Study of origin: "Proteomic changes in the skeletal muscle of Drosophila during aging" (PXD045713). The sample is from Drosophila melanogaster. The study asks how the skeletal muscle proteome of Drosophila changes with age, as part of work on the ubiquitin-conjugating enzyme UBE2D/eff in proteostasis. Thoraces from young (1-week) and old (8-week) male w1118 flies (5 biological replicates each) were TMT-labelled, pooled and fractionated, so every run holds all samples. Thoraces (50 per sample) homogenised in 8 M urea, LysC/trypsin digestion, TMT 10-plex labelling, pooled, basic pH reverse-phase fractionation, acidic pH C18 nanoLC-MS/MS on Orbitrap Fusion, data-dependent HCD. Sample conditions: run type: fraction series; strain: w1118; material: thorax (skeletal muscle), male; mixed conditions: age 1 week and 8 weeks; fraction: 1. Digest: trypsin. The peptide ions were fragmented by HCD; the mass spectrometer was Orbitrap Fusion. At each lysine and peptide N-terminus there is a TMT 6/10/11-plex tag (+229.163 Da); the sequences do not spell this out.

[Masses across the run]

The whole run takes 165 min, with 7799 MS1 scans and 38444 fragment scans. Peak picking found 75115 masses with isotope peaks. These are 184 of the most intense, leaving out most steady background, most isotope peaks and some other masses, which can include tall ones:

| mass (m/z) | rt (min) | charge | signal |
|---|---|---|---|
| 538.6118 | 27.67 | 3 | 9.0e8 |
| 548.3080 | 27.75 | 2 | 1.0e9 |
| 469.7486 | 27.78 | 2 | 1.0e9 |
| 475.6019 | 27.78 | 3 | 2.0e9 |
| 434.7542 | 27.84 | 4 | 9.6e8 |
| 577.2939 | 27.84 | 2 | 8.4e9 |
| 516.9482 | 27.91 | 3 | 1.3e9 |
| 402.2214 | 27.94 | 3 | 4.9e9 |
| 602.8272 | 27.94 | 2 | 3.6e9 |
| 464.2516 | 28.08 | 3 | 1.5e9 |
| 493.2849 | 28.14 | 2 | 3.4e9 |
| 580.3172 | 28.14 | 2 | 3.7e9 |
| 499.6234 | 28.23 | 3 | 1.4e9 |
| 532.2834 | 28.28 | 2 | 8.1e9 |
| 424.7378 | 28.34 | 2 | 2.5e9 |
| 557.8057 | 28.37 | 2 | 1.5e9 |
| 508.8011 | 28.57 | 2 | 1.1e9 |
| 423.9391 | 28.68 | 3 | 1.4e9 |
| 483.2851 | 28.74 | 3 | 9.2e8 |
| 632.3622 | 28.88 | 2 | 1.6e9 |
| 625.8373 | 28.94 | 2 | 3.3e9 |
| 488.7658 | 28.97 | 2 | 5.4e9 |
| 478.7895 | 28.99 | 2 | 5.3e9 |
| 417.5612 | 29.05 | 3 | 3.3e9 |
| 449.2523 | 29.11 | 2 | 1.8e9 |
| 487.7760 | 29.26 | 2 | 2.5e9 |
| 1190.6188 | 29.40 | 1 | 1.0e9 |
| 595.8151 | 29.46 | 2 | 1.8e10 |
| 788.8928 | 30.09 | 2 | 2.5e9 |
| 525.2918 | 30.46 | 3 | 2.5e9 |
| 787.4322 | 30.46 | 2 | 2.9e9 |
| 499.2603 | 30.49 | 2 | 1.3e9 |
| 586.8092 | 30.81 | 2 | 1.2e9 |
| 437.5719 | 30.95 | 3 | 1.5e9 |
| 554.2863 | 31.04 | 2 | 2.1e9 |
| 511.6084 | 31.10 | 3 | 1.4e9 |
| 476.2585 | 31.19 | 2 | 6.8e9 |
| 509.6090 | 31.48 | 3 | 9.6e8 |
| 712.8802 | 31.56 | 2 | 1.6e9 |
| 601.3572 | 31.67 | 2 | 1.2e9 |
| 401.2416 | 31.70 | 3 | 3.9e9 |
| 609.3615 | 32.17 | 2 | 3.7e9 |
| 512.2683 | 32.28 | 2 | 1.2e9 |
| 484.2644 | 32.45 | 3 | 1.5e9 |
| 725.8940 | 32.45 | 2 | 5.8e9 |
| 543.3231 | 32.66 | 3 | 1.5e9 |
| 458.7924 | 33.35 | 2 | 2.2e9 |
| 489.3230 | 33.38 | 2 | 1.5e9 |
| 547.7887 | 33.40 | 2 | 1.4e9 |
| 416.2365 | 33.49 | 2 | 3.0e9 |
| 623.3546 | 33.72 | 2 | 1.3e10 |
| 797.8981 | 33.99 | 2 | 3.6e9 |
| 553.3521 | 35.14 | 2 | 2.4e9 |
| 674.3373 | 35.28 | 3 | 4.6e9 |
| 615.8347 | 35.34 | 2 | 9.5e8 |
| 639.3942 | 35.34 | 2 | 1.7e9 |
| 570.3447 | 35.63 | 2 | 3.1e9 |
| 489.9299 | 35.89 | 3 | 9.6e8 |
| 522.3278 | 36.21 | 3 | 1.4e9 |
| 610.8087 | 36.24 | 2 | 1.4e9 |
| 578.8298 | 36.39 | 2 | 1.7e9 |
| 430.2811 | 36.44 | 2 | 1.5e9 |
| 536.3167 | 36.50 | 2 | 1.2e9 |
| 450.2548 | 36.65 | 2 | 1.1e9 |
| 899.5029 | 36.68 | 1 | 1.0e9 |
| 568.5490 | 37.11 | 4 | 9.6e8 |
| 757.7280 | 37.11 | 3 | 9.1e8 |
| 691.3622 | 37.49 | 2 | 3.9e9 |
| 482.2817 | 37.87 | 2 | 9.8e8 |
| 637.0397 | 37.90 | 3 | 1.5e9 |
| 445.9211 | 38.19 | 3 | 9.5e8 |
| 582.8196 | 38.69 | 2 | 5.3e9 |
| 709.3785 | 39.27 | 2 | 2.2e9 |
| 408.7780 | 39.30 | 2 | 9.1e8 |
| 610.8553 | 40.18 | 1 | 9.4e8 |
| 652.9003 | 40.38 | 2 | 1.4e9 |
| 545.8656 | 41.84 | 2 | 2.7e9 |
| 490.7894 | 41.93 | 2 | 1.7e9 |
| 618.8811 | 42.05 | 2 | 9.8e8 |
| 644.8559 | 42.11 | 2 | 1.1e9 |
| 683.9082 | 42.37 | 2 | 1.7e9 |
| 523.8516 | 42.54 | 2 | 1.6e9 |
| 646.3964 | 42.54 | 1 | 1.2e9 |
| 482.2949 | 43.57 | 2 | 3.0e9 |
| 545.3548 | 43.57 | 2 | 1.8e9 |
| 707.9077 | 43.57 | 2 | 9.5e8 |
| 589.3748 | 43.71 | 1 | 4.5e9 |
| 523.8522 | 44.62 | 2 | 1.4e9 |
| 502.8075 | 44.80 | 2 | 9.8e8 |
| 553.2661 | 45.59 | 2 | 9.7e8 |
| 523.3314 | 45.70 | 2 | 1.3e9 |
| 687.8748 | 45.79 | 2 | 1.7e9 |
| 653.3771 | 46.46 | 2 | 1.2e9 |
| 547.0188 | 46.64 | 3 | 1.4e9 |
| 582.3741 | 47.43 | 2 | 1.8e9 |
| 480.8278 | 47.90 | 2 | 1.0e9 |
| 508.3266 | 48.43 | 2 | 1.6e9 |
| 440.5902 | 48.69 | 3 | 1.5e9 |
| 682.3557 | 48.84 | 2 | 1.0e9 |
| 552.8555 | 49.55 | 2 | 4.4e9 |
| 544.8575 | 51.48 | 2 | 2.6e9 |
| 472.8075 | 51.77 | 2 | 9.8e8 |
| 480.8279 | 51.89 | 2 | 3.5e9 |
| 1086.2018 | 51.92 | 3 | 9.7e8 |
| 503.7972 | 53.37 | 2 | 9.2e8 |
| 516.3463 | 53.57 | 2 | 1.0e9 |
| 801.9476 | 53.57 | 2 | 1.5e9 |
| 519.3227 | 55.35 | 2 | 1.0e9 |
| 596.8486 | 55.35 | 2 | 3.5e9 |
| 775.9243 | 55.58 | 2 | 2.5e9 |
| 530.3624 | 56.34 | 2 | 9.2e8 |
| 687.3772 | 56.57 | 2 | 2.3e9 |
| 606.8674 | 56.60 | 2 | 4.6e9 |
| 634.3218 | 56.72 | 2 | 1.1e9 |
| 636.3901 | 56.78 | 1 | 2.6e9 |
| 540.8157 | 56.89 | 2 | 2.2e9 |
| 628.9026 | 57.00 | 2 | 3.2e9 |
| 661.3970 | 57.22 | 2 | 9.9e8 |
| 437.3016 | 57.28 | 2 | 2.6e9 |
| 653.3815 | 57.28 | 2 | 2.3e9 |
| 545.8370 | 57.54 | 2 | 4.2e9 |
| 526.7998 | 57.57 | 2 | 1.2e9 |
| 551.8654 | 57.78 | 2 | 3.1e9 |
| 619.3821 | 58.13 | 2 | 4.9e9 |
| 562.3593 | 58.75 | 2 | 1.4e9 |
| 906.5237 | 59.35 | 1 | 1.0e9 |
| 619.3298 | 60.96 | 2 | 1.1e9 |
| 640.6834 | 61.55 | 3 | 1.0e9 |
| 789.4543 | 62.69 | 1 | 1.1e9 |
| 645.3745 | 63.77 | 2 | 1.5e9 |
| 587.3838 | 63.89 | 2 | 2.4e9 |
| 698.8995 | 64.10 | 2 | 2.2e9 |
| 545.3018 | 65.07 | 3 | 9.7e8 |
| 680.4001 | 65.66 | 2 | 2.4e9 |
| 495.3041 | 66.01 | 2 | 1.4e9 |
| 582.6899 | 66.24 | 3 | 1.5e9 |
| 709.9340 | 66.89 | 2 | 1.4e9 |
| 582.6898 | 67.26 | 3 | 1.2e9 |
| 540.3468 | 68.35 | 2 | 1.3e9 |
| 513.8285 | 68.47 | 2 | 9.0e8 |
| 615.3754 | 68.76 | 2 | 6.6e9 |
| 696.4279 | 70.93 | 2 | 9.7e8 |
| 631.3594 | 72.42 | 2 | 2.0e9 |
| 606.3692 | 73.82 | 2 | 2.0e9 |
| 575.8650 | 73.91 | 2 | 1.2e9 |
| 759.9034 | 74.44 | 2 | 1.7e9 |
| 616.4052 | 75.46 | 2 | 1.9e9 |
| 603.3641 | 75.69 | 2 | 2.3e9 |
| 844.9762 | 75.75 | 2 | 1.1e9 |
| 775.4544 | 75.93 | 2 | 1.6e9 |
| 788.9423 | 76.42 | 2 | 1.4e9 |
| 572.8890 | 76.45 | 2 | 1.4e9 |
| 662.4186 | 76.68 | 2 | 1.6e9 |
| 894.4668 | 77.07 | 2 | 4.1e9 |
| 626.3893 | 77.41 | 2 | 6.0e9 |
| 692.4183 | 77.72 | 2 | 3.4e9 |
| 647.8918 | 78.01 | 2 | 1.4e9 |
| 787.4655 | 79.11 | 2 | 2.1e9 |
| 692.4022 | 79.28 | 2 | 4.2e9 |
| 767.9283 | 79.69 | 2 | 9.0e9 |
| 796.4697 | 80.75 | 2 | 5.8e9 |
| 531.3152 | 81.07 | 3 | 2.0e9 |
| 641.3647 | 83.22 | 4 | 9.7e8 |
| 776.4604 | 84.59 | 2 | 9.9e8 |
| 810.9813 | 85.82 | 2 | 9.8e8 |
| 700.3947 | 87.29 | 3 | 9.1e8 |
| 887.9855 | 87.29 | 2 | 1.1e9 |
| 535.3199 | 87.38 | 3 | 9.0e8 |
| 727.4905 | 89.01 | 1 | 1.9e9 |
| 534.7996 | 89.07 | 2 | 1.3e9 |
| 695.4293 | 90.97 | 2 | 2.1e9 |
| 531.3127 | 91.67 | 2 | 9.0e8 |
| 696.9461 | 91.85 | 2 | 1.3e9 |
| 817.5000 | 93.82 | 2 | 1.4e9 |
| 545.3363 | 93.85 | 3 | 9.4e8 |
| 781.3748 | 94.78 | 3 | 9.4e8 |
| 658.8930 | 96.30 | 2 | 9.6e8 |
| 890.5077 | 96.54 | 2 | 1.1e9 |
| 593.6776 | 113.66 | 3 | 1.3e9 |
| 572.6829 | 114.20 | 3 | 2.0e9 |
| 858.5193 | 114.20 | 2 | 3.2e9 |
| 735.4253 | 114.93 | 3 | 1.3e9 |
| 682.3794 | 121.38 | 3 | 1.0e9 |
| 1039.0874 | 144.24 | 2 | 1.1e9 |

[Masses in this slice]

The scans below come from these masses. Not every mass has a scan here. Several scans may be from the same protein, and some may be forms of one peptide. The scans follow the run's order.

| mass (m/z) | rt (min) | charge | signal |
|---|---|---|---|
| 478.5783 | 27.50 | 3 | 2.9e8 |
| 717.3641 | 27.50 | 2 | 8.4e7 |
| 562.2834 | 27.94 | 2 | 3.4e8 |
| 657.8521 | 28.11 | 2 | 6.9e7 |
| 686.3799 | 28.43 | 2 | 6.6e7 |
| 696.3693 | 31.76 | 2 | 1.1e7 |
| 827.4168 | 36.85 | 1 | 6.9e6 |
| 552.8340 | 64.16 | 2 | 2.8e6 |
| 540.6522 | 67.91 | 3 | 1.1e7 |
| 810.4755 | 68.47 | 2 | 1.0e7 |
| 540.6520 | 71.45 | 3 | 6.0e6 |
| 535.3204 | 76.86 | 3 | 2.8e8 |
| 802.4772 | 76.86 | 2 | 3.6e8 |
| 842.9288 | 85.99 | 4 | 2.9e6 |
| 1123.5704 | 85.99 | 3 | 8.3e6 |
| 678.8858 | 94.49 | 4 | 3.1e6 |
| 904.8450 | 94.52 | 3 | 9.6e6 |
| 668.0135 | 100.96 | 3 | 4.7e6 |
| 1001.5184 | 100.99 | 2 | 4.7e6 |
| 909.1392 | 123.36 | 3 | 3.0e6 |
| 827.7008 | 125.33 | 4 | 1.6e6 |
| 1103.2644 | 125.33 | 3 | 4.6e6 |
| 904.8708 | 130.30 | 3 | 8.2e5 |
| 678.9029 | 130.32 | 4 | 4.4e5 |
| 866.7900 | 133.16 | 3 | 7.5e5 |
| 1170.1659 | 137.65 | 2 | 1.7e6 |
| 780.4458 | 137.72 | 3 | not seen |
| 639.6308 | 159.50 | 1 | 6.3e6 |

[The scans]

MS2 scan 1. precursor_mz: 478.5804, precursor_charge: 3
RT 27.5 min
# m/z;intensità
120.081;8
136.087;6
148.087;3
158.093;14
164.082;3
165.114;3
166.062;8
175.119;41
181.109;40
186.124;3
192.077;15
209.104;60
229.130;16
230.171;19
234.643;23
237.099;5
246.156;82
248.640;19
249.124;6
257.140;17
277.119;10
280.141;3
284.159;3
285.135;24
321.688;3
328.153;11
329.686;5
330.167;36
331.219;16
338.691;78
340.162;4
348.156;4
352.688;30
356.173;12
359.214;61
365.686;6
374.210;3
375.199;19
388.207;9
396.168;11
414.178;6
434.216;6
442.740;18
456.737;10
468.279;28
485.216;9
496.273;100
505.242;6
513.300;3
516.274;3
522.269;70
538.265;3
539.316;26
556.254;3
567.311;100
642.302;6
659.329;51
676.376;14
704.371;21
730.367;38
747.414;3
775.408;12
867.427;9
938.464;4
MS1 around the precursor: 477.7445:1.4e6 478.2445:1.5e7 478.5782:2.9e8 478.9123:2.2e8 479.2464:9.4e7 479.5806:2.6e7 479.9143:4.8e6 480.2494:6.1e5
Annotation: 175.119 is y1; 246.156 is y2; 375.199 is y3; 522.269 is y4; 659.329 is y5; 330.167 is y5^2; 730.367 is y6; 365.686 is y6^2; 867.427 is y7; 434.216 is y7^2; 938.464 is y8; 538.265 is y9^2; 359.214 is b1; 496.273 is b2; 248.640 is b2^2; 567.311 is b3; 284.159 is b3^2; 704.371 is b4; 352.688 is b4^2; 775.408 is b5; 388.207 is b5^2; 456.737 is b6^2; 158.093 is y1-NH3; 229.130 is y2-NH3; 505.242 is y4-NH3; 642.302 is y5-NH3; 331.219 is a1; 468.279 is a2; 539.316 is a3; 676.376 is a4; 747.414 is a5; 181.109 is internal HA-CO; 209.104 is internal HA; 249.124 is internal FE-CO; 257.140 is internal HF-CO; 277.119 is internal FE; 280.141 is internal AHA; 285.135 is internal HF; 348.156 is internal FEA; 356.173 is internal AHF; 396.168 is internal HFE-H2O; 414.178 is internal HFE; 485.216 is internal AHFE; 120.081 is imm(F); 230.171 is intact tag
Shortlist:
  EHAHAHFEAR: confident
From: Titin (sls, Q9I7U4)

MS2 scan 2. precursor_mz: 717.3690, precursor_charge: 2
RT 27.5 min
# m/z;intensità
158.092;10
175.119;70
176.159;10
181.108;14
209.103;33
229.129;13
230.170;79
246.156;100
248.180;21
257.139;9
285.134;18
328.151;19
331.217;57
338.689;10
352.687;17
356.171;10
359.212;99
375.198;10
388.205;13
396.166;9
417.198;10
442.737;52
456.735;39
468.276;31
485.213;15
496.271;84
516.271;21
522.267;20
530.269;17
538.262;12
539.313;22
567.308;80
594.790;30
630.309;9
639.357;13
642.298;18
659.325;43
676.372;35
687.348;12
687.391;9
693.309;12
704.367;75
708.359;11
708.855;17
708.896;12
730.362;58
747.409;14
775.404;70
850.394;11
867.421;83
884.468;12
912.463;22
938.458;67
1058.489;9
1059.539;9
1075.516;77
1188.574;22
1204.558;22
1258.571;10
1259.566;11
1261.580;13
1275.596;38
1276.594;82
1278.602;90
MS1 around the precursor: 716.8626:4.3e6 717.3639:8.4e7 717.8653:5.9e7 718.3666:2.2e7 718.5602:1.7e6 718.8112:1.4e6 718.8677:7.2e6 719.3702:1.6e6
The same neutral mass as scan 1, in a different charge state and at about the same time. Recurring here: that scan's y2, y3, y4, y5, y6, y7, y8 and y9^2.
Annotation: 175.119 is y1; 246.156 is y2; 375.198 is y3; 522.267 is y4; 659.325 is y5; 730.362 is y6; 867.421 is y7; 938.458 is y8; 1075.516 is y9; 538.262 is y9^2; 359.212 is b1; 496.271 is b2; 567.308 is b3; 704.367 is b4; 775.404 is b5; 388.205 is b5^2; 912.463 is b6; 456.735 is b6^2; 1059.539 is b7; 530.269 is b7^2; 1188.574 is b8; 594.790 is b8^2; 630.309 is b9^2; 158.092 is y1-NH3; 229.129 is y2-NH3; 642.298 is y5-NH3; 850.394 is y7-NH3; 1058.489 is y9-NH3; 331.217 is a1; 468.276 is a2; 539.313 is a3; 676.372 is a4; 747.409 is a5; 884.468 is a6; 708.359 is p-H2O^2; 708.855 is p-NH3^2; 181.108 is internal HA-CO; 209.103 is internal HA; 257.139 is internal HF-CO; 285.134 is internal HF; 356.171 is internal AHF; 417.198 is internal HAHA; 485.213 is internal AHFE; 230.170 is intact tag
Shortlist:
  EHAHAHFEAR: fairly confident
From: Titin (sls, Q9I7U4)

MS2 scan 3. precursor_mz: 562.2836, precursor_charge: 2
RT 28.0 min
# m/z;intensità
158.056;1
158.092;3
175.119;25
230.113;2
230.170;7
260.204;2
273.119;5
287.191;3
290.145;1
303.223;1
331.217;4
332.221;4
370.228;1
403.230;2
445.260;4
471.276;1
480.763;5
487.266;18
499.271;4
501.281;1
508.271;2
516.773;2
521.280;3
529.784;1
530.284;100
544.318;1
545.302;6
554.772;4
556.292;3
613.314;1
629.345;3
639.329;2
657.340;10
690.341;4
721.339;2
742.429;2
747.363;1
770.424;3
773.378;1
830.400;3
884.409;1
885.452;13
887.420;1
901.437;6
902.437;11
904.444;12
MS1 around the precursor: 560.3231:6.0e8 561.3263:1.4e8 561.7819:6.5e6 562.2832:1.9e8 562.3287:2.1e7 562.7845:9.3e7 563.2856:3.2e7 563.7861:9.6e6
Annotation: 175.119 is y1; 290.145 is y2; 403.230 is y3; 690.341 is y6; 287.191 is b1; 721.339 is b5; 158.092 is y1-NH3; 273.119 is y2-NH3; 773.378 is y7-CH4SO; 370.228 is b2-CH4SO; 499.271 is b3-CH4SO; 556.292 is b4-CH4SO; 657.340 is b5-CH4SO; 770.424 is b6-CH4SO; 885.452 is b7-CH4SO; 530.284 is p-CH4SO^2; 230.170 is intact tag
Shortlist:
  GM[+15.9949]EGTIDR: fairly confident
From: Titin (sls, Q9I7U4)

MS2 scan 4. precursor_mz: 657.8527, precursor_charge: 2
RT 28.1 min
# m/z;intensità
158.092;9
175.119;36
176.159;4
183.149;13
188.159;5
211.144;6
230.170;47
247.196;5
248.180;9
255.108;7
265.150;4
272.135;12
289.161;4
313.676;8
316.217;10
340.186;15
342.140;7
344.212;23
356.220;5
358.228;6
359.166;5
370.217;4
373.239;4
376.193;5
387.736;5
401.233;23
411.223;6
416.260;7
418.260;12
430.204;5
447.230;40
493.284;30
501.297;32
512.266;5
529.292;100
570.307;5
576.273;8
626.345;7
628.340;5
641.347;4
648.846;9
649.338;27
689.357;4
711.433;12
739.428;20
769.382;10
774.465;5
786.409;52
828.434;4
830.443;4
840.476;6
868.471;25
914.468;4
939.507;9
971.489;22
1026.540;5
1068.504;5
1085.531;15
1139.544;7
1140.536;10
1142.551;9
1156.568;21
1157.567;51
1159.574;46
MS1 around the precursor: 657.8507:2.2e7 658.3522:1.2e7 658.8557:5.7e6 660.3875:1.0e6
Annotation: 175.119 is y1; 289.161 is y2; 376.193 is y3; 447.230 is y4; 576.273 is y5; 689.357 is y6; 786.409 is y7; 914.468 is y8; 971.489 is y9; 344.212 is b1; 401.233 is b2; 529.292 is b3; 626.345 is b4; 739.428 is b5; 868.471 is b6; 939.507 is b7; 1026.540 is b8; 158.092 is y1-NH3; 272.135 is y2-NH3; 359.166 is y3-NH3; 430.204 is y4-NH3; 769.382 is y7-NH3; 512.266 is b3-NH3; 316.217 is a1; 373.239 is a2; 501.297 is a3; 711.433 is a5; 840.476 is a6; 648.846 is p-H2O^2; 649.338 is p-NH3^2; 183.149 is internal PI-CO; 211.144 is internal PI; 340.186 is internal PIE; 411.223 is internal PIEA; 230.170 is intact tag
Shortlist:
  NGQPIEASNR: confident
From: Titin (sls, Q9I7U4)

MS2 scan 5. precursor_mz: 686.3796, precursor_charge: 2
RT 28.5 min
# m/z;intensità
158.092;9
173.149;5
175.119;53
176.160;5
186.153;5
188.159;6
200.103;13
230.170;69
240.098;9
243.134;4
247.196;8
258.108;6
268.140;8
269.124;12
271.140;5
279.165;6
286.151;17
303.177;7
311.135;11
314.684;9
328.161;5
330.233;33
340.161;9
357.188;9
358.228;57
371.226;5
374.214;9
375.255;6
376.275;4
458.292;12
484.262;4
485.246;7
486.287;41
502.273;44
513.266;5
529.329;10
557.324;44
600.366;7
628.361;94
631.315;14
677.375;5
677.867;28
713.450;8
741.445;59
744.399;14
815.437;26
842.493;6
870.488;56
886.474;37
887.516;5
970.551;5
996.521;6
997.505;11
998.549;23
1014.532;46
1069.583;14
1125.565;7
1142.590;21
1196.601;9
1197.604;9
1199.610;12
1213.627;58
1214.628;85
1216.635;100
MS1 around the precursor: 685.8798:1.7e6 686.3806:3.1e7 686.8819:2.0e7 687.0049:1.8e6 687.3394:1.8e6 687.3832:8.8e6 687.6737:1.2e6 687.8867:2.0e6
Annotation: 175.119 is y1; 303.177 is y2; 374.214 is y3; 502.273 is y4; 631.315 is y5; 744.399 is y6; 815.437 is y7; 886.474 is y8; 1014.532 is y9; 358.228 is b1; 486.287 is b2; 557.324 is b3; 628.361 is b4; 741.445 is b5; 870.488 is b6; 998.549 is b7; 1069.583 is b8; 158.092 is y1-NH3; 286.151 is y2-NH3; 357.188 is y3-NH3; 484.262 is y4-H2O; 485.246 is y4-NH3; 996.521 is y9-H2O; 997.505 is y9-NH3; 330.233 is a1; 458.292 is a2; 529.329 is a3; 600.366 is a4; 713.450 is a5; 842.493 is a6; 970.551 is a7; 677.375 is p-H2O^2; 677.867 is p-NH3^2; 200.103 is internal QA; 240.098 is internal EQ-H2O; 243.134 is internal IE; 258.108 is internal EQ; 271.140 is internal QAA; 328.161 is internal QAQ; 230.170 is intact tag
Shortlist:
  QQAAIEQAQR: confident
From: a variant or close relative of Titin (sls, Q9I7U4)

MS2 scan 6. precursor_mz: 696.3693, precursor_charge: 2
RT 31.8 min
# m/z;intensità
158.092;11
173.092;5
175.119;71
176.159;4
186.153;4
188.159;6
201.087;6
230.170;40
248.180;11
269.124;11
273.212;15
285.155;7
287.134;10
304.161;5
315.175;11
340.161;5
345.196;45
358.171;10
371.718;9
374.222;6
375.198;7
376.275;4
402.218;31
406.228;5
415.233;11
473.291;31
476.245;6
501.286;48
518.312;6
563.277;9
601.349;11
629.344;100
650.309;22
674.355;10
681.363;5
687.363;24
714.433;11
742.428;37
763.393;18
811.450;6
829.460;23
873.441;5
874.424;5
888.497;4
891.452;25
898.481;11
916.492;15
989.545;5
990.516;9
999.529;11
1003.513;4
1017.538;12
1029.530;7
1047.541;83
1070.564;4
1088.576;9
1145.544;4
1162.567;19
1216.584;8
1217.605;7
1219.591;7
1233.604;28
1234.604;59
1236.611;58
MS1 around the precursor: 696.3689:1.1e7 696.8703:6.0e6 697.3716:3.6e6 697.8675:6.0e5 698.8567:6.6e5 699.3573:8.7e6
Annotation: 175.119 is y1; 304.161 is y2; 375.198 is y3; 476.245 is y4; 563.277 is y5; 650.309 is y6; 763.393 is y7; 891.452 is y8; 990.516 is y9; 1047.541 is y10; 345.196 is b1; 402.218 is b2; 501.286 is b3; 629.344 is b4; 742.428 is b5; 829.460 is b6; 916.492 is b7; 1017.538 is b8; 1088.576 is b9; 158.092 is y1-NH3; 287.134 is y2-NH3; 358.171 is y3-NH3; 873.441 is y8-H2O; 874.424 is y8-NH3; 1029.530 is y10-H2O; 811.450 is b6-H2O; 898.481 is b7-H2O; 999.529 is b8-H2O; 1070.564 is b9-H2O; 374.222 is a2; 473.291 is a3; 601.349 is a4; 714.433 is a5; 888.497 is a7; 989.545 is a8; 687.363 is p-H2O^2; 173.092 is internal TA; 201.087 is internal AE; 285.155 is internal GVQ; 230.170 is intact tag
Shortlist:
  DGVQISSTAER: confident
From: Titin (sls, Q9I7U4)

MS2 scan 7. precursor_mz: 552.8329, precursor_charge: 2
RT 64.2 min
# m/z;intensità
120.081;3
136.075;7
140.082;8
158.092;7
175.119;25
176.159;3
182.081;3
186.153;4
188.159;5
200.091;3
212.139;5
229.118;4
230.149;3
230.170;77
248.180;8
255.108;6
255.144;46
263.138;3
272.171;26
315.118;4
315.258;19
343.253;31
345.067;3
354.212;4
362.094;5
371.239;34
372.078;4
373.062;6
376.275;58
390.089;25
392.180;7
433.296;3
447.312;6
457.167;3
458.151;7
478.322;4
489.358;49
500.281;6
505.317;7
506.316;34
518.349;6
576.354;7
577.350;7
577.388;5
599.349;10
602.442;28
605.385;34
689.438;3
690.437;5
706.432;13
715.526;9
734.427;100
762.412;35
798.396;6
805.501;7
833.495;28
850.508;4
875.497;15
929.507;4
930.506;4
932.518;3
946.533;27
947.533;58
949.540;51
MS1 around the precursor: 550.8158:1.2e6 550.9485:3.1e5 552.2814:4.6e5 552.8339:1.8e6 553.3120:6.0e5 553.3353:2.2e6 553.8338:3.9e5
Annotation: 175.119 is y1; 272.171 is y2; 371.239 is y3; 500.281 is y4; 599.349 is y5; 762.412 is y6; 343.253 is b1; 506.316 is b2; 605.385 is b3; 734.427 is b4; 833.495 is b5; 158.092 is y1-NH3; 255.144 is y2-NH3; 354.212 is y3-NH3; 315.258 is a1; 478.322 is a2; 577.388 is a3; 706.432 is a4; 805.501 is a5; 229.118 is internal VE; 263.138 is internal YV; 392.180 is internal YVE; 136.075 is imm(Y); 230.170 is intact tag
Shortlist:
  LYVEVPR: confident
From: Titin (sls, Q9I7U4)

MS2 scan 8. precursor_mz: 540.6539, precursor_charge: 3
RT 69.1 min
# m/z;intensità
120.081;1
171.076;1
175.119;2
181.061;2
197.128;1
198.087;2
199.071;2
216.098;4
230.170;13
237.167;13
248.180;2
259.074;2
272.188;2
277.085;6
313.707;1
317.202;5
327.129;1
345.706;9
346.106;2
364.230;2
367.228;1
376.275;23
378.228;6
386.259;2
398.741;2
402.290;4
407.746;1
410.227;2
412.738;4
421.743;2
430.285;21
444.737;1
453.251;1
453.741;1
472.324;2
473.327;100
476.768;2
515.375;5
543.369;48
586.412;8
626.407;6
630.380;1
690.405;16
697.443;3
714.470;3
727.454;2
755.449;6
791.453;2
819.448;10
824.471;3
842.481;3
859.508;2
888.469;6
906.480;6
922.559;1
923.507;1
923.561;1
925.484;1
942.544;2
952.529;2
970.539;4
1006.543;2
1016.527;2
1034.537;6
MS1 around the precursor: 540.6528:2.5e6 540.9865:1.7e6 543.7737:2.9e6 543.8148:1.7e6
Annotation: 376.275 is y1; 473.327 is y2; 237.167 is y2^2; 586.412 is y3; 714.470 is y4; 317.202 is b1; 430.285 is b2; 543.369 is b3; 690.405 is b4; 819.448 is b5; 906.480 is b6; 1034.537 is b7; 697.443 is y4-NH3; 626.407 is b4-CH4SO; 755.449 is b5-CH4SO; 842.481 is b6-CH4SO; 888.469 is b6-H2O; 970.539 is b7-CH4SO; 1016.527 is b7-H2O; 402.290 is a2; 515.375 is a3; 791.453 is a5; 1006.543 is a7; 198.087 is internal SQ-H2O; 216.098 is internal SQ; 259.074 is internal M[+15.9949]E-H2O; 277.085 is internal M[+15.9949]E; 230.170 is intact tag
Shortlist:
  SIIM[+15.9949]ESQLPK: confident
From: Titin (sls, Q9I7U4)

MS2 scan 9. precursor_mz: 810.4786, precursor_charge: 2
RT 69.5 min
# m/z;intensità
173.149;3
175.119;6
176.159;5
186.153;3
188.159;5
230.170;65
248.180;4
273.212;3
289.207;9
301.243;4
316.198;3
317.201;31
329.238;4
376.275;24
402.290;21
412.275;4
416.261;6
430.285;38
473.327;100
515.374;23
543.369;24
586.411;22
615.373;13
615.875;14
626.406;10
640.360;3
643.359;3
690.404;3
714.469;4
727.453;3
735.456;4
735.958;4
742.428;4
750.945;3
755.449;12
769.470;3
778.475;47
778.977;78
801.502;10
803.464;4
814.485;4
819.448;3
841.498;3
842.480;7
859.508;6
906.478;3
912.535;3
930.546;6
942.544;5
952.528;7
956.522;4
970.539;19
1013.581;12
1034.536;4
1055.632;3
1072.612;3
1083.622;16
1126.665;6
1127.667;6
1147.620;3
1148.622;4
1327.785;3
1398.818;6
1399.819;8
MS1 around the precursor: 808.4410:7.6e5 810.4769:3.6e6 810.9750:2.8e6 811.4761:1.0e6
The same neutral mass as scan 8, in a different charge state and at about the same time. Shared peaks include scan 8's b4, b5, b6, b7, y1, y2, y3 and y4.
Annotation: 376.275 is y1; 473.327 is y2; 586.411 is y3; 714.469 is y4; 801.502 is y5; 930.546 is y6; 317.201 is b1; 430.285 is b2; 543.369 is b3; 690.404 is b4; 819.448 is b5; 906.478 is b6; 1034.536 is b7; 1147.620 is b8; 912.535 is y6-H2O; 1013.581 is y7-CH4SO; 1126.665 is y8-CH4SO; 412.275 is b2-H2O; 626.406 is b4-CH4SO; 755.449 is b5-CH4SO; 842.480 is b6-CH4SO; 970.539 is b7-CH4SO; 1083.622 is b8-CH4SO; 289.207 is a1; 402.290 is a2; 515.374 is a3; 778.475 is p-CH4SO^2; 230.170 is intact tag; 778.977 is p-CH4SO^2 M+1; 1127.667 is y8-CH4SO M+1; 1148.622 is b8 M+1
Shortlist:
  SIIM[+15.9949]ESQLPK: confident
From: Titin (sls, Q9I7U4)

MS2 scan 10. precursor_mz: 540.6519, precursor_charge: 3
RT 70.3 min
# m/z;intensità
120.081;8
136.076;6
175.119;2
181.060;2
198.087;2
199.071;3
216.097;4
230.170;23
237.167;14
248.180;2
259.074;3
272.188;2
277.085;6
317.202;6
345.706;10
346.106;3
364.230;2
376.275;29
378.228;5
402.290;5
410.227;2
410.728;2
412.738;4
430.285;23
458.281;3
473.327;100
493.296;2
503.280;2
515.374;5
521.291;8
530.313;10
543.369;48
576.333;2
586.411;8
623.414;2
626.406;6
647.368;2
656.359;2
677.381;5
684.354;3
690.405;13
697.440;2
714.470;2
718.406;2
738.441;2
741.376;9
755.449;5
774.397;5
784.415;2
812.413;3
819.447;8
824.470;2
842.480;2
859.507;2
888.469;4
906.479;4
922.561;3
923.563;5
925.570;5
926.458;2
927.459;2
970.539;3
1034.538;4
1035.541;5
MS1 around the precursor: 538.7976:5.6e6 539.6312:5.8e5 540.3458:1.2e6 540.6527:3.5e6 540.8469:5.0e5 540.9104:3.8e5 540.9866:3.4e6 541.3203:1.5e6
Same precursor as scan 8. Recurring here: that scan's b5, b6, b7, y1, y2, y2^2, y3 and y4.
Annotation: 376.275 is y1; 473.327 is y2; 237.167 is y2^2; 586.411 is y3; 714.470 is y4; 317.202 is b1; 430.285 is b2; 543.369 is b3; 690.405 is b4; 819.447 is b5; 906.479 is b6; 1034.538 is b7; 697.440 is y4-NH3; 626.406 is b4-CH4SO; 755.449 is b5-CH4SO; 842.480 is b6-CH4SO; 888.469 is b6-H2O; 970.539 is b7-CH4SO; 402.290 is a2; 515.374 is a3; 198.087 is internal SQ-H2O; 216.097 is internal SQ; 259.074 is internal M[+15.9949]E-H2O; 277.085 is internal M[+15.9949]E; 230.170 is intact tag; 1035.541 is b7 M+1
Shortlist:
  SIIM[+15.9949]ESQLPK: confident
From: Titin (sls, Q9I7U4)

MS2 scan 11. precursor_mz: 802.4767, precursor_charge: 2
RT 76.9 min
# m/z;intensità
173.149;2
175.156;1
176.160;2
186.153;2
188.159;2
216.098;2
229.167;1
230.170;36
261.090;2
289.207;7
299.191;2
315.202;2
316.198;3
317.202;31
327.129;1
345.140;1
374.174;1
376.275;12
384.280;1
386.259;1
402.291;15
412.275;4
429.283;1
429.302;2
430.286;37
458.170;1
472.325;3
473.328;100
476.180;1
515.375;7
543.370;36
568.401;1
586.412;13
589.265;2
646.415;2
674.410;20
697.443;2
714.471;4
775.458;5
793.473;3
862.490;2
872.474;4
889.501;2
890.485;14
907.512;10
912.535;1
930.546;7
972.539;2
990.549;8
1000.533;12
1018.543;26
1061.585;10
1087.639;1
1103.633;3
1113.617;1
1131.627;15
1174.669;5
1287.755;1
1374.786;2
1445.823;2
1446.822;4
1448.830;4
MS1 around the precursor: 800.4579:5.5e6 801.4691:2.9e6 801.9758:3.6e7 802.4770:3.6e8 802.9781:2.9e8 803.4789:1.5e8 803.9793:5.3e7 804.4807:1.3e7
Relative to scan 10, the neutral mass is about 16.00 Da lighter. Shared peaks include that scan's b1, b2, b3, y1, y2, y3 and y4. Moved by the same mass: that scan's b4 to 674.410, b6 to 890.485, b7 to 1018.543.
Annotation: 376.275 is y1; 473.328 is y2; 586.412 is y3; 714.471 is y4; 930.546 is y6; 1061.585 is y7; 1174.669 is y8; 1287.755 is y9; 317.202 is b1; 430.286 is b2; 543.370 is b3; 674.410 is b4; 890.485 is b6; 1018.543 is b7; 1131.627 is b8; 568.401 is y3-H2O; 697.443 is y4-NH3; 912.535 is y6-H2O; 412.275 is b2-H2O; 872.474 is b6-H2O; 1000.533 is b7-H2O; 1113.617 is b8-H2O; 289.207 is a1; 402.291 is a2; 515.375 is a3; 646.415 is a4; 862.490 is a6; 990.549 is a7; 1103.633 is a8; 793.473 is p-H2O^2; 216.098 is internal SQ; 261.090 is internal ME; 327.129 is internal ESQ-H2O; 345.140 is internal ESQ; 374.174 is internal IME; 476.180 is internal MESQ; 230.170 is intact tag
Shortlist:
  SIIMESQLPK: confident
From: Titin (sls, Q9I7U4)

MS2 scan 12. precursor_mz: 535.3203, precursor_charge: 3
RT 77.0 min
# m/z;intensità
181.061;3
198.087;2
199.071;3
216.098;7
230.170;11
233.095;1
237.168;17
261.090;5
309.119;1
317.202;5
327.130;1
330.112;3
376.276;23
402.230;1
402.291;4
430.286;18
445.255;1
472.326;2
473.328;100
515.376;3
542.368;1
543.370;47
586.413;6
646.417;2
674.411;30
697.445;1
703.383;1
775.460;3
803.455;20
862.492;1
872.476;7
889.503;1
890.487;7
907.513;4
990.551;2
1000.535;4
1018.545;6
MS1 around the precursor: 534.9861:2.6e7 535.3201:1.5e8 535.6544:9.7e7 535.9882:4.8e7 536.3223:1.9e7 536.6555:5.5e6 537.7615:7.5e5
Same neutral mass as scan 11, in a different charge state and at about the same time. The peaks in common include that scan's b2, b3, b4, b6, b7, y1, y2 and y3.
Annotation: 376.276 is y1; 473.328 is y2; 237.168 is y2^2; 586.413 is y3; 317.202 is b1; 430.286 is b2; 543.370 is b3; 674.411 is b4; 803.455 is b5; 890.487 is b6; 1018.545 is b7; 697.445 is y4-NH3; 872.476 is b6-H2O; 1000.535 is b7-H2O; 402.291 is a2; 515.376 is a3; 646.417 is a4; 775.460 is a5; 862.492 is a6; 990.551 is a7; 198.087 is internal SQ-H2O; 216.098 is internal SQ; 233.095 is internal ME-CO; 261.090 is internal ME; 230.170 is intact tag
Shortlist:
  SIIMESQLPK: confident
From: Titin (sls, Q9I7U4)

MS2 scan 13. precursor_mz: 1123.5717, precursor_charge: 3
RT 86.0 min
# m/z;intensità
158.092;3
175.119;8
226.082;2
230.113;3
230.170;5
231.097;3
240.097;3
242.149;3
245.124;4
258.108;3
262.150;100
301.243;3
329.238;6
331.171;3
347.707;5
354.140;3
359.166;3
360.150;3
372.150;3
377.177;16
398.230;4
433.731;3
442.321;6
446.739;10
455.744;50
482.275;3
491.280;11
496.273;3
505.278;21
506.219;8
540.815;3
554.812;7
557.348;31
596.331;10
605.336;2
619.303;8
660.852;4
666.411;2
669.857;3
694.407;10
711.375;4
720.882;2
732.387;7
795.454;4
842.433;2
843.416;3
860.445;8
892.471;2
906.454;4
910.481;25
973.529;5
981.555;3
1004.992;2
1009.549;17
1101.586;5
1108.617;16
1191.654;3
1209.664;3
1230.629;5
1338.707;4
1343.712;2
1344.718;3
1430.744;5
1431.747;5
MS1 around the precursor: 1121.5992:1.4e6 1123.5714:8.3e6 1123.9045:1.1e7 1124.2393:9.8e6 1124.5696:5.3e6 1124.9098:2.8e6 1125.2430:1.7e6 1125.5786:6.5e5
Annotation: 175.119 is y1; 262.150 is y2; 377.177 is y3; 506.219 is y4; 619.303 is y5; 732.387 is y6; 860.445 is y7; 973.529 is y8; 1101.586 is y9; 1230.629 is y10; 1343.712 is y11; 1430.744 is y12; 329.238 is b1; 442.321 is b2; 557.348 is b3; 694.407 is b4; 347.707 is b4^2; 795.454 is b5; 398.230 is b5^2; 910.481 is b6; 455.744 is b6^2; 1009.549 is b7; 505.278 is b7^2; 1108.617 is b8; 554.812 is b8^2; 1209.664 is b9; 605.336 is b9^2; 1338.707 is b10; 669.857 is b10^2; 158.092 is y1-NH3; 245.124 is y2-NH3; 359.166 is y3-H2O; 360.150 is y3-NH3; 842.433 is y7-H2O; 843.416 is y7-NH3; 892.471 is b6-H2O; 446.739 is b6-H2O^2; 496.273 is b7-H2O^2; 1191.654 is b9-H2O; 596.331 is b9-H2O^2; 660.852 is b10-H2O^2; 711.375 is b11-H2O^2; 1004.992 is b16-NH3^2; 301.243 is a1; 666.411 is a4; 981.555 is a7; 230.113 is internal TQ; 231.097 is internal TE; 240.097 is internal EQ-H2O; 242.149 is internal QI; 258.108 is internal EQ; 354.140 is internal DHT; 372.150 is internal QNE; 230.170 is intact tag; 1344.718 is y11 M+1; 1431.747 is y12 M+1
Shortlist:
  VIDHTDVVTETQNEQSLEQIQLLEDSR: confident
From: Titin (sls, Q9I7U4)

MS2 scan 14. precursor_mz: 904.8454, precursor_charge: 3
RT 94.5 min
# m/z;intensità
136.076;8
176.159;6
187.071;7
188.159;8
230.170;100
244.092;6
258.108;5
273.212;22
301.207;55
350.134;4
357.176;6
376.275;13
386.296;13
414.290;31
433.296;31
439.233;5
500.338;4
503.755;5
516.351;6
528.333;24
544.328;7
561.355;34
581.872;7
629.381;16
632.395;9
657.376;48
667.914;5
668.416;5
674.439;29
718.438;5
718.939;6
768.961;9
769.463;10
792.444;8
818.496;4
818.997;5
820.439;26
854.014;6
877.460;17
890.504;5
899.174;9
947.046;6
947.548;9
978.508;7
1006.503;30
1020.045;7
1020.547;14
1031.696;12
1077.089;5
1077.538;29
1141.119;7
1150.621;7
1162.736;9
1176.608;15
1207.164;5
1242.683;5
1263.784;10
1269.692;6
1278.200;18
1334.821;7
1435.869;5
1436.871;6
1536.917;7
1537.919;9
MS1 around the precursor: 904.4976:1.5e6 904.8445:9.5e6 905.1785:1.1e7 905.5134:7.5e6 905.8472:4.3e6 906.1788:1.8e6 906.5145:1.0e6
Annotation: 376.275 is y1; 433.296 is y2; 561.355 is y3; 674.439 is y4; 1031.696 is y5; 516.351 is y5^2; 1162.736 is y6; 581.872 is y6^2; 1263.784 is y7; 632.395 is y7^2; 1334.821 is y8; 667.914 is y8^2; 1435.869 is y9; 718.438 is y9^2; 1536.917 is y10; 768.961 is y10^2; 818.496 is y11^2; 854.014 is y12^2; 947.046 is y14^2; 301.207 is b1; 414.290 is b2; 528.333 is b3; 657.376 is b4; 820.439 is b5; 877.460 is b6; 1006.503 is b7; 1077.538 is b8; 1176.608 is b9; 1020.045 is b15^2; 544.328 is y3-NH3; 1141.119 is y17-H2O^2; 273.212 is a1; 386.296 is a2; 500.338 is a3; 629.381 is a4; 792.444 is a5; 978.508 is a7; 899.174 is p-NH3^3; 187.071 is internal GE; 244.092 is internal NE; 258.108 is internal GEA; 350.134 is internal EYG; 357.176 is internal INE; 136.076 is imm(Y); 230.170 is intact tag; 668.416 is y8^2 M+1; 718.939 is y9^2 M+1; 769.463 is y10^2 M+1; 818.997 is y11^2 M+1; 947.548 is y14^2 M+1; 1020.547 is b15^2 M+1; 1436.871 is y9 M+1; 1537.919 is y10 M+1
Shortlist:
  AINEYGEAVTTATMKIQGK: confident
From: Titin (sls, Q9I7U4)

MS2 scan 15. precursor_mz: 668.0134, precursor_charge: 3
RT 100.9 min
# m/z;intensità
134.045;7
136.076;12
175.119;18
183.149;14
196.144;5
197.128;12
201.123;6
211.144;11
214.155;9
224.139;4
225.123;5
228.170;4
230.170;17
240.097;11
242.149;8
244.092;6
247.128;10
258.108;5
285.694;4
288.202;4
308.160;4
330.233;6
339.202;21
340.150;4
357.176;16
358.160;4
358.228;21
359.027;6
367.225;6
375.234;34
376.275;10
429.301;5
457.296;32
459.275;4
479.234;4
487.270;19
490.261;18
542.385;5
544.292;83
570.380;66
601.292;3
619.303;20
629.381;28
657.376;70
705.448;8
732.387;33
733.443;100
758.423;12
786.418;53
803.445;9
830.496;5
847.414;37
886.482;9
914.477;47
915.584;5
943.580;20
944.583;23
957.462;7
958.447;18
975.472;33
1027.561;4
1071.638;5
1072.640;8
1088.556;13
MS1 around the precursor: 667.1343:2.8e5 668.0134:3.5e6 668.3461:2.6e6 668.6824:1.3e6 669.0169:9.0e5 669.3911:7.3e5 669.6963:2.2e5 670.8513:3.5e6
Annotation: 175.119 is y1; 288.202 is y2; 375.234 is y3; 490.261 is y4; 619.303 is y5; 732.387 is y6; 847.414 is y7; 975.472 is y8; 1088.556 is y9; 358.228 is b2; 487.270 is b3; 544.292 is b4; 657.376 is b5; 786.418 is b6; 914.477 is b7; 1027.561 is b8; 601.292 is y5-H2O; 957.462 is y8-H2O; 958.447 is y8-NH3; 479.234 is y8-H2O^2; 330.233 is a2; 459.275 is a3; 629.381 is a5; 758.423 is a6; 886.482 is a7; 201.123 is internal SL; 214.155 is internal QI-CO; 240.097 is internal EQ-H2O; 242.149 is internal QI; 244.092 is internal QD; 258.108 is internal EQ; 340.150 is internal DLE-H2O; 357.176 is internal IQD; 358.160 is internal DLE; 230.170 is intact tag
Shortlist:
  GAEGLEQIQDLEDSLR: confident
From: Titin (sls, Q9I7U4)

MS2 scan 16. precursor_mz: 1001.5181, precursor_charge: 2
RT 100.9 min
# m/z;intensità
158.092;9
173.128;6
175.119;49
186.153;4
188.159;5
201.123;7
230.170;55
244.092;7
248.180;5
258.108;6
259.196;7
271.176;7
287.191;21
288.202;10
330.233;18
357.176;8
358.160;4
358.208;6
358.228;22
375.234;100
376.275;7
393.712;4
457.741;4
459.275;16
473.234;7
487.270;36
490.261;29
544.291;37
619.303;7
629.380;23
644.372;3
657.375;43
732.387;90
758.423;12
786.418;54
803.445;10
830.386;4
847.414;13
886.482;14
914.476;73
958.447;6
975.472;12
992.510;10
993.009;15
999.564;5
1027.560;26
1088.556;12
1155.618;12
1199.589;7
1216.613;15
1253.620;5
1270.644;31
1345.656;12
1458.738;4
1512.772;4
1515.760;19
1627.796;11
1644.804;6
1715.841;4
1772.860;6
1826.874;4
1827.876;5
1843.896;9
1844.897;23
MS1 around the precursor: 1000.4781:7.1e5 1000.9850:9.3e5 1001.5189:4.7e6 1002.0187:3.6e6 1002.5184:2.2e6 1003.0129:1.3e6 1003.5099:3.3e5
Same neutral mass as scan 15, in a different charge state and at about the same time. The peaks in common include that scan's y2, y3, y4, y5, y6, y7, y8 and y9.
Annotation: 175.119 is y1; 288.202 is y2; 375.234 is y3; 490.261 is y4; 619.303 is y5; 732.387 is y6; 847.414 is y7; 975.472 is y8; 1088.556 is y9; 1216.613 is y10; 1345.656 is y11; 1458.738 is y12; 1515.760 is y13; 1644.804 is y14; 1715.841 is y15; 287.191 is b1; 358.228 is b2; 487.270 is b3; 544.291 is b4; 657.375 is b5; 786.418 is b6; 914.476 is b7; 1027.560 is b8; 1155.618 is b9; 1270.644 is b10; 1512.772 is b12; 1627.796 is b13; 158.092 is y1-NH3; 271.176 is y2-NH3; 358.208 is y3-NH3; 473.234 is y4-NH3; 830.386 is y7-NH3; 958.447 is y8-NH3; 1199.589 is y10-NH3; 1253.620 is b10-NH3; 259.196 is a1; 330.233 is a2; 459.275 is a3; 629.380 is a5; 758.423 is a6; 886.482 is a7; 999.564 is a8; 992.510 is p-H2O^2; 993.009 is p-NH3^2; 173.128 is internal SL-CO; 201.123 is internal SL; 244.092 is internal QD; 258.108 is internal EQ; 357.176 is internal IQD; 358.160 is internal DLE; 230.170 is intact tag
Shortlist:
  GAEGLEQIQDLEDSLR: confident
From: Titin (sls, Q9I7U4)

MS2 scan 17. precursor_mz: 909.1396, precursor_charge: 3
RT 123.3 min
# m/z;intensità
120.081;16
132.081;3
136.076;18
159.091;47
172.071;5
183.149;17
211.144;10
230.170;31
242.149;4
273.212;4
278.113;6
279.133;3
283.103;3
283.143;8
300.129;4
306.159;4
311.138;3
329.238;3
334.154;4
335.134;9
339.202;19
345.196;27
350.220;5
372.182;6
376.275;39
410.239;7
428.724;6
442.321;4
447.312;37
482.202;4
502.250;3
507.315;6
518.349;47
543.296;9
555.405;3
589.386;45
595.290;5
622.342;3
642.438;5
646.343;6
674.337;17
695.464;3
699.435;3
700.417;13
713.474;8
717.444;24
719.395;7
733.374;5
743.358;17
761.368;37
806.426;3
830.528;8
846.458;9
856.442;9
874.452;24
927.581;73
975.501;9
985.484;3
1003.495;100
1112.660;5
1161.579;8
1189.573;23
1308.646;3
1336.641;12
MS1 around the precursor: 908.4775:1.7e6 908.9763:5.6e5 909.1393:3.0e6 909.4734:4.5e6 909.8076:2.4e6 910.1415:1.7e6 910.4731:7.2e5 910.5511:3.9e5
Annotation: 376.275 is y1; 447.312 is y2; 518.349 is y3; 589.386 is y4; 717.444 is y5; 830.528 is y6; 927.581 is y7; 1112.660 is y9; 345.196 is b1; 543.296 is b3; 674.337 is b4; 761.368 is b5; 874.452 is b6; 1003.495 is b7; 1189.573 is b8; 1336.641 is b9; 700.417 is y5-NH3; 743.358 is b5-H2O; 856.442 is b6-H2O; 985.484 is b7-H2O; 646.343 is a4; 733.374 is a5; 846.458 is a6; 975.501 is a7; 1161.579 is a8; 1308.646 is a9; 172.071 is internal NG; 183.149 is internal PL-CO; 211.144 is internal PL; 242.149 is internal LQ; 278.113 is internal YN; 283.143 is internal FY-CO; 300.129 is internal NGQ; 306.159 is internal WF-CO; 311.138 is internal FY; 334.154 is internal WF; 335.134 is internal YNG; 339.202 is internal QPL; 410.239 is internal PLQA; 482.202 is internal FYNG; 120.081 is imm(F); 136.076 is imm(Y); 159.091 is imm(W); 230.170 is intact tag
Shortlist:
  DPTMSIEWFYNGQPLQAAAK: confident
From: Titin (sls, Q9I7U4)

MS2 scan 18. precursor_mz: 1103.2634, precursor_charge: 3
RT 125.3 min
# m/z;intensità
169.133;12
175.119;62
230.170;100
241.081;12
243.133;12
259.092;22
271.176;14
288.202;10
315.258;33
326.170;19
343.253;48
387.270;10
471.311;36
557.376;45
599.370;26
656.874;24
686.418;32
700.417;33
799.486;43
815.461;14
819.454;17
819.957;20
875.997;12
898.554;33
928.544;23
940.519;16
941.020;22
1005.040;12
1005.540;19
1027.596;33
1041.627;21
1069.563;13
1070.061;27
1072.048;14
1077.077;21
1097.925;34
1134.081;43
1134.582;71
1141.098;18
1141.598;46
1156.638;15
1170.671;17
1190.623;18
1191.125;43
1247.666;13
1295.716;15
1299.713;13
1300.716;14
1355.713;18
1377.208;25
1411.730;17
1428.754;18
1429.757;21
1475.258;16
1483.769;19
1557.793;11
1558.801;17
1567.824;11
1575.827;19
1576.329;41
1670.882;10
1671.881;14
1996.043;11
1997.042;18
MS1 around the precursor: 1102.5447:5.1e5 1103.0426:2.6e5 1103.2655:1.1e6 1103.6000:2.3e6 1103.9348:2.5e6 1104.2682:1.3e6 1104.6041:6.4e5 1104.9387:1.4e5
Annotation: 175.119 is y1; 288.202 is y2; 387.270 is y3; 557.376 is y5; 686.418 is y6; 815.461 is y7; 928.544 is y8; 1041.627 is y9; 1170.671 is y10; 1299.713 is y11; 1428.754 is y12; 1557.793 is y13; 1670.882 is y14; 1996.043 is y17; 1141.098 is y19^2; 343.253 is b1; 471.311 is b2; 599.370 is b3; 700.417 is b4; 799.486 is b5; 898.554 is b6; 1027.596 is b7; 1156.638 is b8; 656.874 is b9^2; 819.454 is b12^2; 875.997 is b13^2; 940.519 is b14^2; 1005.040 is b15^2; 1069.563 is b16^2; 1134.081 is b17^2; 1190.623 is b18^2; 1411.730 is b22^2; 271.176 is y2-NH3; 1295.716 is b9-NH3; 315.258 is a1; 241.081 is internal EE-H2O; 243.133 is internal EI; 259.092 is internal EE; 326.170 is internal PVE; 230.170 is intact tag; 819.957 is b12^2 M+1; 941.020 is b14^2 M+1; 1005.540 is b15^2 M+1; 1070.061 is b16^2 M+1; 1134.582 is b17^2 M+1; 1141.598 is y19^2 M+1; 1191.125 is b18^2 M+1; 1300.716 is y11 M+1; 1429.757 is y12 M+1; 1558.801 is y13 M+1; 1671.881 is y14 M+1; 1997.042 is y17 M+1
Shortlist:
  LQQTVVEERPVEIEEEEIIEEAVVIR: confident
From: a variant or close relative of Titin (sls, Q9I7U4)

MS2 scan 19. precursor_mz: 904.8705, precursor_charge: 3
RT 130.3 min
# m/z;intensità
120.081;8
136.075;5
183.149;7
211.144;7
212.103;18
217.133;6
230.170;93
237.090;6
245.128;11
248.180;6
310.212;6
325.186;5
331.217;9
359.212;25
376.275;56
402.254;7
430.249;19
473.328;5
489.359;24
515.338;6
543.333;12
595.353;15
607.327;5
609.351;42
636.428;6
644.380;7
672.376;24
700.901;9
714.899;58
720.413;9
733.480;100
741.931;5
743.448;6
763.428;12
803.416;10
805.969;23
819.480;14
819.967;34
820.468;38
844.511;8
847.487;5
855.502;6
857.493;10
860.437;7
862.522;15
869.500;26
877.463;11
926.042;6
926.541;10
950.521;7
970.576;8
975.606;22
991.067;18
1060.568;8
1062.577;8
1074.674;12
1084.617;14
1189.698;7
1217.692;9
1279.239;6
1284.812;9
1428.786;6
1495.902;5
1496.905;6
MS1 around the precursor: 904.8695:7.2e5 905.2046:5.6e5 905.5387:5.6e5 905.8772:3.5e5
Annotation: 376.275 is y1; 489.359 is y2; 636.428 is y3; 733.480 is y4; 862.522 is y5; 975.606 is y6; 1074.674 is y7; 1284.812 is y9; 1495.902 is y11; 359.212 is b1; 430.249 is b2; 543.333 is b3; 672.376 is b4; 803.416 is b5; 860.437 is b6; 1217.692 is b7; 609.351 is b7^2; 1428.786 is b9; 714.899 is b9^2; 763.428 is b10^2; 819.967 is b11^2; 869.500 is b12^2; 926.042 is b13^2; 844.511 is y5-H2O; 331.217 is a1; 402.254 is a2; 515.338 is a3; 644.380 is a4; 1189.698 is a7; 183.149 is internal PL-CO; 211.144 is internal PL; 212.103 is internal PN; 217.133 is internal PF-CO; 245.128 is internal PF; 310.212 is internal PLV; 325.186 is internal NPL; 120.081 is imm(F); 230.170 is intact tag; 820.468 is b11^2 M+1; 926.541 is b13^2 M+1; 1496.905 is y11 M+1
Shortlist:
  EALEMGKPNPLVLEPFIK: confident
From: GH10306p (Dmel\CG5577, Q8SXC0)

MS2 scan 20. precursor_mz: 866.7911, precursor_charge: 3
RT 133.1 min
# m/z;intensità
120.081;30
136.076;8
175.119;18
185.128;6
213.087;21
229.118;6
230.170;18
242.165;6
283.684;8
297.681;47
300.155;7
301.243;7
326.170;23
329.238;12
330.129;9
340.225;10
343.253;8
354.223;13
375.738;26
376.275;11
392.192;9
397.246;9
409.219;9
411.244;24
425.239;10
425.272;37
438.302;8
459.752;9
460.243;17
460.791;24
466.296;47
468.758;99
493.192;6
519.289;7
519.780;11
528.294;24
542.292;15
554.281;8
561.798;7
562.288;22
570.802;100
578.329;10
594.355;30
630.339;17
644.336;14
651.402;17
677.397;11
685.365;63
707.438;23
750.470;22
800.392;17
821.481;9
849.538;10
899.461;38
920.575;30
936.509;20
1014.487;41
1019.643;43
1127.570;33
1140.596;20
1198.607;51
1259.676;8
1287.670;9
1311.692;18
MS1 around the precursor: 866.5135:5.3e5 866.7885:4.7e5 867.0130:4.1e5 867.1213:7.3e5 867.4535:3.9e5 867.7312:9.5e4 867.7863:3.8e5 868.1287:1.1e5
Annotation: 175.119 is y1; 409.219 is y3; 685.365 is y5; 800.392 is y6; 899.461 is y7; 1014.487 is y8; 1127.570 is y9; 1198.607 is y10; 1311.692 is y11; 329.238 is b1; 466.296 is b2; 594.355 is b3; 297.681 is b3^2; 707.438 is b4; 354.223 is b4^2; 821.481 is b5; 411.244 is b5^2; 936.509 is b6; 468.758 is b6^2; 542.292 is b7^2; 1140.596 is b8; 570.802 is b8^2; 1287.670 is b9; 644.336 is b9^2; 392.192 is y3-NH3; 459.752 is b6-H2O^2; 460.243 is b6-NH3^2; 561.798 is b8-H2O^2; 562.288 is b8-NH3^2; 301.243 is a1; 438.302 is a2; 1259.676 is a9; 185.128 is internal IA; 229.118 is internal LD; 300.155 is internal ALD; 330.129 is internal DVD; 493.192 is internal DVDY; 120.081 is imm(F); 136.076 is imm(Y); 230.170 is intact tag
Shortlist:
  VHQLNDFGFIALDVDYIYAR: confident
From: Titin (sls, Q9I7U4)

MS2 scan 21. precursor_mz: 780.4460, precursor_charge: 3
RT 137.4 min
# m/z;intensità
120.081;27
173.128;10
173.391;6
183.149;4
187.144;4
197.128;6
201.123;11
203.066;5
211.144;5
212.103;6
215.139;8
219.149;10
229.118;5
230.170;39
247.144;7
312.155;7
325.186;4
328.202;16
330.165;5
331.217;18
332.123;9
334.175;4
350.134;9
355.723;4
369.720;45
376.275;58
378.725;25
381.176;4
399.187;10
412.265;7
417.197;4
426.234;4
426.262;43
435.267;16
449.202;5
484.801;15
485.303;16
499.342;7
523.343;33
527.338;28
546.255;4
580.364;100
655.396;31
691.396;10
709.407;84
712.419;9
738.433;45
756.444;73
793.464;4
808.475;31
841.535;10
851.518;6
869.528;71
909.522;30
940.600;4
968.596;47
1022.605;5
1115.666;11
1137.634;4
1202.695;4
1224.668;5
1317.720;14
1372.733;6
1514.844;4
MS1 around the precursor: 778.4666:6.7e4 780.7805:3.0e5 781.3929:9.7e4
Annotation: 376.275 is y1; 523.343 is y2; 580.364 is y3; 709.407 is y4; 808.475 is y5; 909.522 is y6; 1022.605 is y7; 1137.634 is y8; 1224.668 is y9; 331.217 is b1; 527.338 is b3; 655.396 is b4; 756.444 is b5; 869.528 is b6; 968.596 is b7; 1115.666 is b8; 1202.695 is b9; 1317.720 is b10; 691.396 is y4-H2O; 738.433 is b5-H2O; 851.518 is b6-H2O; 499.342 is a3; 841.535 is a6; 940.600 is a7; 173.128 is internal TV-CO; 187.144 is internal TI-CO; 197.128 is internal PV; 201.123 is internal TV; 203.066 is internal SD; 215.139 is internal TI; 219.149 is internal VF-CO; 229.118 is internal DL; 247.144 is internal VF; 312.155 is internal DLT-H2O; 325.186 is internal PVQ; 330.165 is internal DLT; 332.123 is internal FSD-H2O; 334.175 is internal VFS; 350.134 is internal FSD; 417.197 is internal SDLT; 426.234 is internal PVQT; 449.202 is internal VFSD; 120.081 is imm(F); 230.170 is intact tag
Shortlist:
  TPVQTIVFSDLTVEGFK: confident
From: RH54067p (CG9498, Q8SXE7)

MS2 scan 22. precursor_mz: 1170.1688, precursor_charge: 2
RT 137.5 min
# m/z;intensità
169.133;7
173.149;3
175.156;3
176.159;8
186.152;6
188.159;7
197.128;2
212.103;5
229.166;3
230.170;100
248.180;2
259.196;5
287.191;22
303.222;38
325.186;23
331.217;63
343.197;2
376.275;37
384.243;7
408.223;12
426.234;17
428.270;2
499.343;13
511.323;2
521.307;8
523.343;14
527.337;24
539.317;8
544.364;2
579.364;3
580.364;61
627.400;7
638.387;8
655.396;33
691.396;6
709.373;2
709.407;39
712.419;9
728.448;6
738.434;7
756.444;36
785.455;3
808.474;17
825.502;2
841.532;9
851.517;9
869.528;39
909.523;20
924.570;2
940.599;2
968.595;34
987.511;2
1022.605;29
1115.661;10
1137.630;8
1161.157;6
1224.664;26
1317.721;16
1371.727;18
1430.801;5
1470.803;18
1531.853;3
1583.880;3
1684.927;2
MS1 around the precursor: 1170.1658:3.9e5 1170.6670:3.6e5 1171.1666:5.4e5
Same neutral mass as scan 21, in a different charge state and at about the same time. Recurring here: scan 21's y2, y3, y4, y5, y6, y7, y8 and y9.
Annotation: 376.275 is y1; 523.343 is y2; 580.364 is y3; 709.407 is y4; 808.474 is y5; 909.523 is y6; 1022.605 is y7; 1137.630 is y8; 1224.664 is y9; 1371.727 is y10; 1470.803 is y11; 1583.880 is y12; 1684.927 is y13; 331.217 is b1; 428.270 is b2; 527.337 is b3; 655.396 is b4; 756.444 is b5; 869.528 is b6; 968.595 is b7; 1115.661 is b8; 1317.721 is b10; 1430.801 is b11; 1531.853 is b12; 691.396 is y4-H2O; 738.434 is b5-H2O; 851.517 is b6-H2O; 303.222 is a1; 499.343 is a3; 627.400 is a4; 728.448 is a5; 841.532 is a6; 940.599 is a7; 1161.157 is p-H2O^2; 169.133 is internal PV-CO; 197.128 is internal PV; 325.186 is internal PVQ; 343.197 is internal QTI; 426.234 is internal PVQT; 539.317 is internal PVQTI; 638.387 is internal PVQTIV; 230.170 is intact tag
Shortlist:
  TPVQTIVFSDLTVEGFK: confident
From: RH54067p (CG9498, Q8SXE7)

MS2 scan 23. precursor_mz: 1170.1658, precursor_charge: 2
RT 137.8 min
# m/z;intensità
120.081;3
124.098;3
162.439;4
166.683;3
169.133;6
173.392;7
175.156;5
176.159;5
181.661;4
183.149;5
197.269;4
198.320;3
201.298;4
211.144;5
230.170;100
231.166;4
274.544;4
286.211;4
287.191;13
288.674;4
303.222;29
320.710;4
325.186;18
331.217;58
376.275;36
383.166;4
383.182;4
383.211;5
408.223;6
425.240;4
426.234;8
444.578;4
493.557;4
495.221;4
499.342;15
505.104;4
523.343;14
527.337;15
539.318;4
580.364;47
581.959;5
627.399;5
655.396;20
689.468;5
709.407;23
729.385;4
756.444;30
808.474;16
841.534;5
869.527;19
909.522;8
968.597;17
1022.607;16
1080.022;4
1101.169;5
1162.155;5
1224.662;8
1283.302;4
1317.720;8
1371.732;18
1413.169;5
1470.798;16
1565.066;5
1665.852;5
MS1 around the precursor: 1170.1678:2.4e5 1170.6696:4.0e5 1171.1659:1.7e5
The same neutral mass as scan 21, in a different charge state and at about the same time. Shared peaks include scan 21's y1, y2, y3, y4, y5, y6, y7 and y9.
Annotation: 376.275 is y1; 523.343 is y2; 580.364 is y3; 709.407 is y4; 808.474 is y5; 909.522 is y6; 1022.607 is y7; 1224.662 is y9; 1371.732 is y10; 1470.798 is y11; 331.217 is b1; 527.337 is b3; 655.396 is b4; 756.444 is b5; 869.527 is b6; 968.597 is b7; 1317.720 is b10; 303.222 is a1; 499.342 is a3; 627.399 is a4; 841.534 is a6; 325.186 is internal PVQ; 426.234 is internal PVQT; 539.318 is internal PVQTI; 120.081 is imm(F); 230.170 is intact tag
Shortlist:
  TPVQTIVFSDLTVEGFK: confident
From: RH54067p (CG9498, Q8SXE7)

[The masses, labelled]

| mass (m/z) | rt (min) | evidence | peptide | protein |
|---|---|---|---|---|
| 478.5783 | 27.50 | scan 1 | EHAHAHFEAR | sls |
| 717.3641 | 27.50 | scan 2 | EHAHAHFEAR | sls |
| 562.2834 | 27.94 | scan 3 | GM[+15.9949]EGTIDR | sls |
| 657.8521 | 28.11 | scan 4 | NGQPIEASNR | sls |
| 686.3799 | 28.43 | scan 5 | QQAAIEQAQR | a variant or close relative of sls |
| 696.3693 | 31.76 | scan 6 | DGVQISSTAER | sls |
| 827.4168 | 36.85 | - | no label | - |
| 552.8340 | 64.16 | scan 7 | LYVEVPR | sls |
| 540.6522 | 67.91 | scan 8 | SIIM[+15.9949]ESQLPK | sls |
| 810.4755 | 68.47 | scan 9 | SIIM[+15.9949]ESQLPK | sls |
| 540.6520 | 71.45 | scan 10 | SIIM[+15.9949]ESQLPK | sls |
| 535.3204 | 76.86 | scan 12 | SIIMESQLPK | sls |
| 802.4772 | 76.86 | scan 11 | SIIMESQLPK | sls |
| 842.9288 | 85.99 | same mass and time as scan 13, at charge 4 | VIDHTDVVTETQNEQSLEQIQLLEDSR | sls |
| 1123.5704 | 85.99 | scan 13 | VIDHTDVVTETQNEQSLEQIQLLEDSR | sls |
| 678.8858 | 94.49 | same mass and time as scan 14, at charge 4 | AINEYGEAVTTATMKIQGK | sls |
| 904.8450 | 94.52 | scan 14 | AINEYGEAVTTATMKIQGK | sls |
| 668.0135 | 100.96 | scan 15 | GAEGLEQIQDLEDSLR | sls |
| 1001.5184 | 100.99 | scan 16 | GAEGLEQIQDLEDSLR | sls |
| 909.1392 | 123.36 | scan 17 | DPTMSIEWFYNGQPLQAAAK | sls |
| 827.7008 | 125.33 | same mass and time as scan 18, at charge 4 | LQQTVVEERPVEIEEEEIIEEAVVIR | a variant or close relative of sls |
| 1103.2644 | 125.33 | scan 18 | LQQTVVEERPVEIEEEEIIEEAVVIR | a variant or close relative of sls |
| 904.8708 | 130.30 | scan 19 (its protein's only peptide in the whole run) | EALEMGKPNPLVLEPFIK | GH10306p (Q8SXC0) (rests on one peptide) |
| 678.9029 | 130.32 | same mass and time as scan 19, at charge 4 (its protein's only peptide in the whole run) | EALEMGKPNPLVLEPFIK | GH10306p (Q8SXC0) (rests on one peptide) |
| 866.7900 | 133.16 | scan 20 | VHQLNDFGFIALDVDYIYAR | sls |
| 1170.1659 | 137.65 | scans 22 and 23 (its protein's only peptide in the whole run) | TPVQTIVFSDLTVEGFK | RH54067p (Q8SXE7) (rests on one peptide) |
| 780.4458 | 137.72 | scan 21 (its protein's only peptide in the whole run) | TPVQTIVFSDLTVEGFK | RH54067p (Q8SXE7) (rests on one peptide) |
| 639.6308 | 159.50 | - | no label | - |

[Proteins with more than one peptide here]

- Scans 1, 2, 3, 4, 5, 6, 7, 8, 9, 10, 11, 12, 13, 14, 15, 16, 17, 18 and 20: 13 peptides of Titin (sls, Q9I7U4) or of its close relatives.